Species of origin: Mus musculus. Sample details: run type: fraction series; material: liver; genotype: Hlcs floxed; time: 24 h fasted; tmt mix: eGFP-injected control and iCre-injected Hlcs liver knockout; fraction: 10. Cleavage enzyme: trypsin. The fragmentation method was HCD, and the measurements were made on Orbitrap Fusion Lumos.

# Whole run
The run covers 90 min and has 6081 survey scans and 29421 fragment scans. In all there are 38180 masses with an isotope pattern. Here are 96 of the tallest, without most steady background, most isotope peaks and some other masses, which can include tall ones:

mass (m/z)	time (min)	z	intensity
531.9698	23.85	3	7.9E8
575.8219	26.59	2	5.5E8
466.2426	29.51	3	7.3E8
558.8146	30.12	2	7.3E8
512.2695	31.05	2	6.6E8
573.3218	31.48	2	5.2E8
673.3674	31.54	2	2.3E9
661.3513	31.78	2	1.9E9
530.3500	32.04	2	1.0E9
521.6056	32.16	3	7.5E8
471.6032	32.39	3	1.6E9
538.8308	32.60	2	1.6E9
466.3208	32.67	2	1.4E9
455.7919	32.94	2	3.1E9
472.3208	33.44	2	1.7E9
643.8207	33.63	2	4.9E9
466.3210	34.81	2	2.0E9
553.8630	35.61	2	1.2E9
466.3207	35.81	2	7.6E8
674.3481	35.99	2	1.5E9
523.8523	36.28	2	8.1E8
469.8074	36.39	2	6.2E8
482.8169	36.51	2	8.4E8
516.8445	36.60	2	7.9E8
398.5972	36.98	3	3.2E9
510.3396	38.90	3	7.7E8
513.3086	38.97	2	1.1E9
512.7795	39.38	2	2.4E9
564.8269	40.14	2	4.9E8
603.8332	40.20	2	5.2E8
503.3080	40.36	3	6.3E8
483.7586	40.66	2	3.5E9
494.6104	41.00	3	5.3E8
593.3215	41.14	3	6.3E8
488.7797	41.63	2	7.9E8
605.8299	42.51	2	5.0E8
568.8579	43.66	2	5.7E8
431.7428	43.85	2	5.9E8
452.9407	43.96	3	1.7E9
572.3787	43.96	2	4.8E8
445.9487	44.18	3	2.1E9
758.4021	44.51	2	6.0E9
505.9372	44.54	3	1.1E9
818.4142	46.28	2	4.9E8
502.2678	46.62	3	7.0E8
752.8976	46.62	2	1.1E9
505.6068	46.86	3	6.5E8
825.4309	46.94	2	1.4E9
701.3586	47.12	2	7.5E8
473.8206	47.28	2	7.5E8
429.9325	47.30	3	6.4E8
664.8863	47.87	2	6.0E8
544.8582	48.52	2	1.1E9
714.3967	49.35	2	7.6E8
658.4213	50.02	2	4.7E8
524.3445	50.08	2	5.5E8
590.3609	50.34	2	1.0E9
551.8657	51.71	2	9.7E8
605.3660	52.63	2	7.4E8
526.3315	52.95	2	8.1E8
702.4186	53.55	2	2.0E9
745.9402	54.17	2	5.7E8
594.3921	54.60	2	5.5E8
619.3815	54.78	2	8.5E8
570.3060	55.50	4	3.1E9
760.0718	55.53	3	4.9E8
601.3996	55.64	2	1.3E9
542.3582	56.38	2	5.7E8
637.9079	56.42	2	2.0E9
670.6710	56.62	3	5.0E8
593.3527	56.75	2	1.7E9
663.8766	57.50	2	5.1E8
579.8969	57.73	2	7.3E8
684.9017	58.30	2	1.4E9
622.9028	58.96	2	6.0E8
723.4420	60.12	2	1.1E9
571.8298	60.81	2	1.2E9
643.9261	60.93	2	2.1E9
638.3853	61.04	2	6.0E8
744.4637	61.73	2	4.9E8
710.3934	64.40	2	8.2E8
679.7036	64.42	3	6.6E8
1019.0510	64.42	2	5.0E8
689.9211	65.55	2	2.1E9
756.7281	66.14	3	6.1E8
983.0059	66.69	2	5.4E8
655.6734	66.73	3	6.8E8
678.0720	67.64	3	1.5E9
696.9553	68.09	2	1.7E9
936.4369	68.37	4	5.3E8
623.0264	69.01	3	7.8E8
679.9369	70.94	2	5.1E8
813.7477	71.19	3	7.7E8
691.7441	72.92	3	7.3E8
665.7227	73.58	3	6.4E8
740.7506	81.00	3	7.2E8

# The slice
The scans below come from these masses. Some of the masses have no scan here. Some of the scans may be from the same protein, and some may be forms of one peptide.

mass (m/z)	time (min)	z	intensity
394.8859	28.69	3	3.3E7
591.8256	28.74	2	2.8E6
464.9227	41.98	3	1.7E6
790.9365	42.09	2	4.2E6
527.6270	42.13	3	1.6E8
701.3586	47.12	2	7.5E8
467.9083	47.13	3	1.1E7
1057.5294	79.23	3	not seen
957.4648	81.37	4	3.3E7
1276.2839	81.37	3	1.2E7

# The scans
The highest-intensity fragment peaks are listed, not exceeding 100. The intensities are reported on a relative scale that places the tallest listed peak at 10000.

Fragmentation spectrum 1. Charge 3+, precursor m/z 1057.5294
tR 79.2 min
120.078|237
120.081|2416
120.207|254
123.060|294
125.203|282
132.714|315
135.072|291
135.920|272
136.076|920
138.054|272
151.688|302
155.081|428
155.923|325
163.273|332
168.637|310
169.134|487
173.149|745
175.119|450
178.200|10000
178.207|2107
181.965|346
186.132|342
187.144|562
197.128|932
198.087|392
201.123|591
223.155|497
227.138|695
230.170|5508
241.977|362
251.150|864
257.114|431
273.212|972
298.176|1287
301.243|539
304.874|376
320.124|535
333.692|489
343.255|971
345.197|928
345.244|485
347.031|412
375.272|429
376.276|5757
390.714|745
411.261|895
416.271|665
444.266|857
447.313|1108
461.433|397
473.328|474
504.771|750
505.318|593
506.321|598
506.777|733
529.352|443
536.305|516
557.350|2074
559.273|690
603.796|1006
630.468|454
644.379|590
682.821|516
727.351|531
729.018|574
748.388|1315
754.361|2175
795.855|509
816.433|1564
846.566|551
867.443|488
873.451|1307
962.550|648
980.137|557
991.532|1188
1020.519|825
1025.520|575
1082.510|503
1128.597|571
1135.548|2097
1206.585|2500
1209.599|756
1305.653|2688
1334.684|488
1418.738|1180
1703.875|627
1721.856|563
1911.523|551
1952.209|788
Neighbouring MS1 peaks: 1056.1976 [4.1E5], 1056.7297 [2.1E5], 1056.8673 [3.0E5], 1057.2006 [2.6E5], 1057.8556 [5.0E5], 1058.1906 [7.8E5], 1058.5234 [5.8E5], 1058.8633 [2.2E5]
Peak identities: no ion series assigned
Best match: no confident match

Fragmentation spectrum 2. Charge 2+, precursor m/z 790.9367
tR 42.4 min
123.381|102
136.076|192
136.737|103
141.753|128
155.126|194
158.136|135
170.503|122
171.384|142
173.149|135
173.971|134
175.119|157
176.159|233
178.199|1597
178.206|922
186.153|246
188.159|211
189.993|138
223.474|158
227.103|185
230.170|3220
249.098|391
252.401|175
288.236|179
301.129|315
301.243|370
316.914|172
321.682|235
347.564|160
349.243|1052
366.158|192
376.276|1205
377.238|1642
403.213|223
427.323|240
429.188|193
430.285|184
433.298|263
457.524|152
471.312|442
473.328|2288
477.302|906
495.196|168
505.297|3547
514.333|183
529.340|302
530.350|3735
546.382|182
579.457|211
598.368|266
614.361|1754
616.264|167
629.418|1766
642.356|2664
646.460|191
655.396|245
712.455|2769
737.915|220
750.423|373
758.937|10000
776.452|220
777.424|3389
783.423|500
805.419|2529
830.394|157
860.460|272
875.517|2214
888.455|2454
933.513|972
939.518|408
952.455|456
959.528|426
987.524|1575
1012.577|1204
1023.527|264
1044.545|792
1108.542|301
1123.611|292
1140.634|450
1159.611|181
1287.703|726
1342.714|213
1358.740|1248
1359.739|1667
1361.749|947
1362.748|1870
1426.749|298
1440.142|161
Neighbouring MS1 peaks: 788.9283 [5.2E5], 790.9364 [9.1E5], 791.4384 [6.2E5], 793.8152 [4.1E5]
Peak identities:
ion	m/z
Imm-Y	136.076
intact tag	230.170
a1	349.243
y1	376.276
b1	377.238
b4 2+	403.213
internal-QHY	429.188
y2	473.328
a2	477.302
b2	505.297
y3	530.350
a3	614.361
y4	629.418
b3	642.356
y5-CH4SO	712.455
precursor-CH4SO 2+	758.937
y5	776.452
a4	777.424
b4	805.419
y6-CH4SO	875.517
b5-CH4SO	888.455
y6	939.518
b5	952.455
b6-CH4SO	987.524
y7-CH4SO	1012.577
b7-CH4SO	1044.545
b7	1108.542
y8-CH4SO	1140.634
Best match: (tmt)-FQHYM(ox)VGPK(tmt), probability 99%
Source protein: Indolethylamine N-methyltransferase (Inmt, P40936)

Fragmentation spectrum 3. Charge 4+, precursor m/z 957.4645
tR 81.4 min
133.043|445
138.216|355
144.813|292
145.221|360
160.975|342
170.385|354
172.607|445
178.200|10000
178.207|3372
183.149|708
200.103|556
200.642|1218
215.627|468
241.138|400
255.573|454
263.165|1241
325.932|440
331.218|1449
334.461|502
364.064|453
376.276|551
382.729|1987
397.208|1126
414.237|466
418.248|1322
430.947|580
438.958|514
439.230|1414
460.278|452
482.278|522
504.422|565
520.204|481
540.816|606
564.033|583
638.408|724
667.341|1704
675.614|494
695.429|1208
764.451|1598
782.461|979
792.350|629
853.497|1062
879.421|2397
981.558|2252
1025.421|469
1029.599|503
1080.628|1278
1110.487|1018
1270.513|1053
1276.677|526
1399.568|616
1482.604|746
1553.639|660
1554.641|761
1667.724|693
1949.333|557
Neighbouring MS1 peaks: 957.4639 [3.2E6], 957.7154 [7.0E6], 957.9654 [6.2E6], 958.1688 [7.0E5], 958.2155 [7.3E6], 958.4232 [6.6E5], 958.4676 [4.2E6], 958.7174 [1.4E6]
Peak identities:
ion	m/z
Imm-C(cam)	133.043
b1	331.218
internal-PLAD	397.208
y3	439.230
b4	638.408
y5	667.341
b5	695.429
b6-H2O	764.451
b6	782.461
b7	853.497
y7	879.421
b8	981.558
b9	1080.628
y9	1110.487
y10	1270.513
y11	1399.568
y12-CH4SO	1482.604
y13-CH4SO	1553.639
y13-CH4SO iso1	1554.641
Best match: (tmt)-TPPLGSAQVPLADC(cam)VLTFLAM(ox)EC(cam)AC(cam)PDIDTYR, probability 90%
Source protein: Indolethylamine N-methyltransferase (Inmt, P40936)

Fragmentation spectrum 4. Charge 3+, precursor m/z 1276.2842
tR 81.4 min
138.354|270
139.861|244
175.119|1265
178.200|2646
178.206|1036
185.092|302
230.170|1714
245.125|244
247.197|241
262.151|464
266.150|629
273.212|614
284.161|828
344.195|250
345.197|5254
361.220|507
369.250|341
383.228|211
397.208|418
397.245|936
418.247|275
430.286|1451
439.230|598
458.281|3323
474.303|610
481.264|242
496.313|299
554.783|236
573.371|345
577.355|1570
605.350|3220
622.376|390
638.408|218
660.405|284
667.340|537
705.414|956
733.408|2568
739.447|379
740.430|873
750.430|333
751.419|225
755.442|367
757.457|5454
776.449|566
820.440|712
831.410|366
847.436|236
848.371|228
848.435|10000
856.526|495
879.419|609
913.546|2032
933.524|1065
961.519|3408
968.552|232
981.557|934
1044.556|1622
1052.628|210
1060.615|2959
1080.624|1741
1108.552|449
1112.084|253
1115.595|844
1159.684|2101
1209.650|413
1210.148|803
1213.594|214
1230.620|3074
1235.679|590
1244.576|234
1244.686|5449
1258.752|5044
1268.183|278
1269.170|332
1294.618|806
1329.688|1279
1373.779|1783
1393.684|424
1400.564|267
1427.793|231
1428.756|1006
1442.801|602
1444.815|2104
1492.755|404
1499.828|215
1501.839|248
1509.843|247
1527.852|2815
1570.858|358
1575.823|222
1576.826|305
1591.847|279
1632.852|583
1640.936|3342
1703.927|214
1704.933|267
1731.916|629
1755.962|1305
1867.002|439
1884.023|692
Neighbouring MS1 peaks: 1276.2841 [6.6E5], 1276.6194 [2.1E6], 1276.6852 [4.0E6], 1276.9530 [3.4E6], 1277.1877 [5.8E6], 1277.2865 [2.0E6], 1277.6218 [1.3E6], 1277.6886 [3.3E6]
The same neutral mass as scan 3, at another charge and at about the same time. The peaks in common include that scan's b4, b8, b9, y3, y5 and y7.
Peak identities:
ion	m/z
y1	175.119
intact tag	230.170
y3	439.230
b4	638.408
y5	667.340
y7	879.419
b8	981.557
a9	1052.628
b9	1080.624
Best match: (tmt)-TPPLGSAQVPLADC(cam)VLTFLAM(ox)EC(cam)AC(cam)PDIDTYR, probability 60%
Source protein: Indolethylamine N-methyltransferase (Inmt, P40936), if the peptide is right

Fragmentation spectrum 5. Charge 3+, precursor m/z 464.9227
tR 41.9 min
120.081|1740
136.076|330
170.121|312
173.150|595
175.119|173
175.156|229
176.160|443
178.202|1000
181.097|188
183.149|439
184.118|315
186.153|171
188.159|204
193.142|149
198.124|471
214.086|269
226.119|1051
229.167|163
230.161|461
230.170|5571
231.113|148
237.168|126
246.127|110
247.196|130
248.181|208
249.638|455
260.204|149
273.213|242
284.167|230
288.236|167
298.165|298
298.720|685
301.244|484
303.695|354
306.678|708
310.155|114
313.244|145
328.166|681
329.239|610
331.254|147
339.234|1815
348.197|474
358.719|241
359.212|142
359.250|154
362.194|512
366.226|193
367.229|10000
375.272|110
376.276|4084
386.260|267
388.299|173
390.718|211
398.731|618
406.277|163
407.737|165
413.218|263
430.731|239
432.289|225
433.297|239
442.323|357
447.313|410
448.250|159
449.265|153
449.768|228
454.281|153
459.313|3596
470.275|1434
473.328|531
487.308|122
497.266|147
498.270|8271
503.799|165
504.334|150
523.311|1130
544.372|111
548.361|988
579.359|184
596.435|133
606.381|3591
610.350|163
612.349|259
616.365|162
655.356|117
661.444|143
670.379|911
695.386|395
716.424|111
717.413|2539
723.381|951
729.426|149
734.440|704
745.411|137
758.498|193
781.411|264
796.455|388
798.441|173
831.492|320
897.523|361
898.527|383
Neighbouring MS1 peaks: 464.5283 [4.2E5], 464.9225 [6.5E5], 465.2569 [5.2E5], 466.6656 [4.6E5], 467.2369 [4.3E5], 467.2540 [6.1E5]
Peak identities:
ion	m/z
Imm-F	120.081
b1 2+	184.118
internal-PQ-CO	198.124
internal-PQ	226.119
intact tag	230.170
b2 2+	249.638
b3 2+	298.165
a1	339.234
y1-NH3	359.250
b4 2+	362.194
b1	367.229
y1	376.276
y5 2+	448.250
y2-CH4SO	459.313
a2	470.275
b2	498.270
y2	523.311
y3-CH4SO	606.381
y3	670.379
a4	695.386
b4	723.381
y4-CH4SO	734.440
y4-NH3	781.411
y4	798.441
y5-CH4SO	831.492
Best match: (tmt)-HMPQFM(ox)K(tmt), probability 99%
Source protein: Oligoribonuclease, mitochondrial (Rexo2, Q9D8S4)

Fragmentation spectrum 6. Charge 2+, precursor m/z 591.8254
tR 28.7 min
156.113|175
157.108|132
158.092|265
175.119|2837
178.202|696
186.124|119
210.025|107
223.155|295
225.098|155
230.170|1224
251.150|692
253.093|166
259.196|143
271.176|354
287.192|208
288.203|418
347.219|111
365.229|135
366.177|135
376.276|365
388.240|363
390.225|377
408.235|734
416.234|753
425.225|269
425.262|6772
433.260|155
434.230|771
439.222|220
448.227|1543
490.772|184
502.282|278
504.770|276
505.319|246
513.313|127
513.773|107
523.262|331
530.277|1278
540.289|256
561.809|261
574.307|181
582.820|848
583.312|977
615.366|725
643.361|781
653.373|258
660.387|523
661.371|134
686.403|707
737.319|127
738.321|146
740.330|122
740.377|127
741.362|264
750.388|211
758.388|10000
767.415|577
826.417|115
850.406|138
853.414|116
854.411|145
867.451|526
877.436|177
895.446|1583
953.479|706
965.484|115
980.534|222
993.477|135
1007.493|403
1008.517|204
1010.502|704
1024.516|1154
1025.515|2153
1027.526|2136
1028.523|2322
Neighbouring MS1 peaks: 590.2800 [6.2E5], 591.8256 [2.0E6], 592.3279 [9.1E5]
Peak identities:
ion	m/z
y1-H2O	157.108
y1-NH3	158.092
y1	175.119
internal-HL-CO	223.155
internal-DH-CO	225.098
intact tag	230.170
internal-HL	251.150
internal-DH	253.093
a1	259.196
y2-NH3	271.176
b1	287.192
y2	288.203
internal-LDH	366.177
a2	388.240
y3-NH3	408.235
b2	416.234
y3	425.262
b6-H2O 2+	439.222
b6 2+	448.227
a3	502.282
b7 2+	504.770
y4-NH3	523.262
b3	530.277
y4	540.289
precursor-H2O 2+	582.820
precursor-NH3 2+	583.312
a4	615.366
b4	643.361
y5	653.373
b5-H2O	740.377
b5-NH3	741.362
y6-NH3	750.388
b5	758.388
y6	767.415
a6	867.451
b6-H2O	877.436
b6	895.446
Best match: (tmt)-GENLDHLR, probability 99%
Source protein: Vesicle-associated membrane protein 8 (Vamp8, O70404)

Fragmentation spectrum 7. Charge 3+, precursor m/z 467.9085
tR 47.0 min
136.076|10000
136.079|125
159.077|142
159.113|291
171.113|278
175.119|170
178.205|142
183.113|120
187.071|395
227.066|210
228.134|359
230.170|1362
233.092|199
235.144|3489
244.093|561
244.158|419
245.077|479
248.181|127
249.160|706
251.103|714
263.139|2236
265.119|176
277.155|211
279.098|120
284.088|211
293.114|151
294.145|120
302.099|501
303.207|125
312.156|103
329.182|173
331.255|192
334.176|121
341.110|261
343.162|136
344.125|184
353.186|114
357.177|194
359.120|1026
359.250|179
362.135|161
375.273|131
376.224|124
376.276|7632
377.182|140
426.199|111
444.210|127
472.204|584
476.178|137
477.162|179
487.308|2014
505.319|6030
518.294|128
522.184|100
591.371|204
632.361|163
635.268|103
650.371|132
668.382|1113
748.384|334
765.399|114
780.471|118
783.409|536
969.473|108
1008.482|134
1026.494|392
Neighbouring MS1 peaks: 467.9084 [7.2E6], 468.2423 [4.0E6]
Peak identities:
ion	m/z
Imm-Y	136.076
internal-GE-CO	159.077
internal-IG	171.113
internal-GE	187.071
internal-ED-H2O	227.066
internal-IGG	228.134
intact tag	230.170
a2	235.144
internal-GGE	244.093
y2-H2O 2+	244.158
internal-ED	245.077
internal-YI-CO	249.160
internal-DY-CO	251.103
b2	263.139
internal-YE-CO	265.119
internal-YI	277.155
internal-DY	279.098
internal-GED-H2O	284.088
internal-YE	293.114
internal-GED	302.099
internal-YIG	334.176
internal-IGGE	357.177
internal-GGED	359.120
y1-NH3	359.250
b3	376.224
y1	376.276
y2-H2O	487.308
y2	505.319
y3-H2O	650.371
y3	668.382
y4-H2O	765.399
y4	783.409
y6	969.473
y7-H2O	1008.482
y7	1026.494
Best match: VYIGGEDYEK(tmt), probability 99%
Source protein: Indolethylamine N-methyltransferase (Inmt, P40936)

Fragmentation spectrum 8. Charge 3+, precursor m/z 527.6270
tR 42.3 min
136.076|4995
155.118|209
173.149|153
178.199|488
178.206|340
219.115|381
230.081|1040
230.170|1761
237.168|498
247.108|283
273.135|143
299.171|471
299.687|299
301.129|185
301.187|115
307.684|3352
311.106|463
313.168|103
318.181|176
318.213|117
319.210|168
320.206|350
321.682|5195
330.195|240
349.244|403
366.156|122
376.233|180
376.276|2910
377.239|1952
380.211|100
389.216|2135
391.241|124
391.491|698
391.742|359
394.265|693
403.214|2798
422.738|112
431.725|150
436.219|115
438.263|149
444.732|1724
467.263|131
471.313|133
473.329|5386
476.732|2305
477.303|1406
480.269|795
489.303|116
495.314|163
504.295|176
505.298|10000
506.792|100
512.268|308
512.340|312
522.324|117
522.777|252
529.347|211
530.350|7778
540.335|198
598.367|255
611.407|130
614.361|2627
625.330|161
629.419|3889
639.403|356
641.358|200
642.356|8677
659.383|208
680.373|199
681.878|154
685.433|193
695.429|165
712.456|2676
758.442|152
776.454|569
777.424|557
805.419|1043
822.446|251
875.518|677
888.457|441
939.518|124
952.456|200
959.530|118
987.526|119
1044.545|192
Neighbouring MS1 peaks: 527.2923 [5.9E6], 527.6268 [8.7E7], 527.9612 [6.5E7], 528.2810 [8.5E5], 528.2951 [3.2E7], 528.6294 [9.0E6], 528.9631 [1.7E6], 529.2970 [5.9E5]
Same neutral mass as scan 2, at another charge and at about the same time. Recurring here: scan 2's b4 2+, b5, y1, y2, y3, y4, y5 and y6.
Peak identities:
ion	m/z
Imm-Y	136.076
intact tag	230.170
y2 2+	237.168
internal-HY-CO	273.135
internal-HY	301.129
internal-YM(ox)	311.106
b3-NH3 2+	313.168
b3 2+	321.682
a1	349.244
y1	376.276
b1	377.239
b4 2+	403.214
y2	473.329
b5 2+	476.732
a2	477.303
b2	505.298
y3-H2O	512.340
y3	530.350
y4-H2O	611.407
a3	614.361
b3-NH3	625.330
y4	629.419
b3	642.356
y5-CH4SO	712.456
y5	776.454
a4	777.424
b4	805.419
y6-CH4SO	875.518
b5-CH4SO	888.457
y6	939.518
b5	952.456
b6-CH4SO	987.526
b7-CH4SO	1044.545
Best match: (tmt)-FQHYM(ox)VGPK(tmt), probability 99%
Source protein: Indolethylamine N-methyltransferase (Inmt, P40936)

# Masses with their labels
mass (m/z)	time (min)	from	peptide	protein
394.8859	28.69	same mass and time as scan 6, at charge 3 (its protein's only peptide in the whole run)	(tmt)-GENLDHLR	Vamp8 (rests on one peptide)
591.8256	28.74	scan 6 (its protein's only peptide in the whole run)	(tmt)-GENLDHLR	Vamp8 (rests on one peptide)
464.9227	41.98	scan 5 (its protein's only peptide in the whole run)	(tmt)-HMPQFM(ox)K(tmt)	Rexo2 (rests on one peptide)
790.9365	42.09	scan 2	(tmt)-FQHYM(ox)VGPK(tmt)	Inmt
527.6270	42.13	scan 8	(tmt)-FQHYM(ox)VGPK(tmt)	Inmt
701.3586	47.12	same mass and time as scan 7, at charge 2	VYIGGEDYEK(tmt)	Inmt
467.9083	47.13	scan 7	VYIGGEDYEK(tmt)	Inmt
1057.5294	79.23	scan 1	unknown	-
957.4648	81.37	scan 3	(tmt)-TPPLGSAQVPLADC(cam)VLTFLAM(ox)EC(cam)AC(cam)PDIDTYR	Inmt
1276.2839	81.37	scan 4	(tmt)-TPPLGSAQVPLADC(cam)VLTFLAM(ox)EC(cam)AC(cam)PDIDTYR (uncertain)	Inmt, if the peptide is right

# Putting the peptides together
- Scans 2, 3, 7 and 8: 3 peptides of Indolethylamine N-methyltransferase (Inmt, P40936). These scans cover residues 5-14, 147-178 and 202-210 of its 264 residues. Scan 4 may belong here too.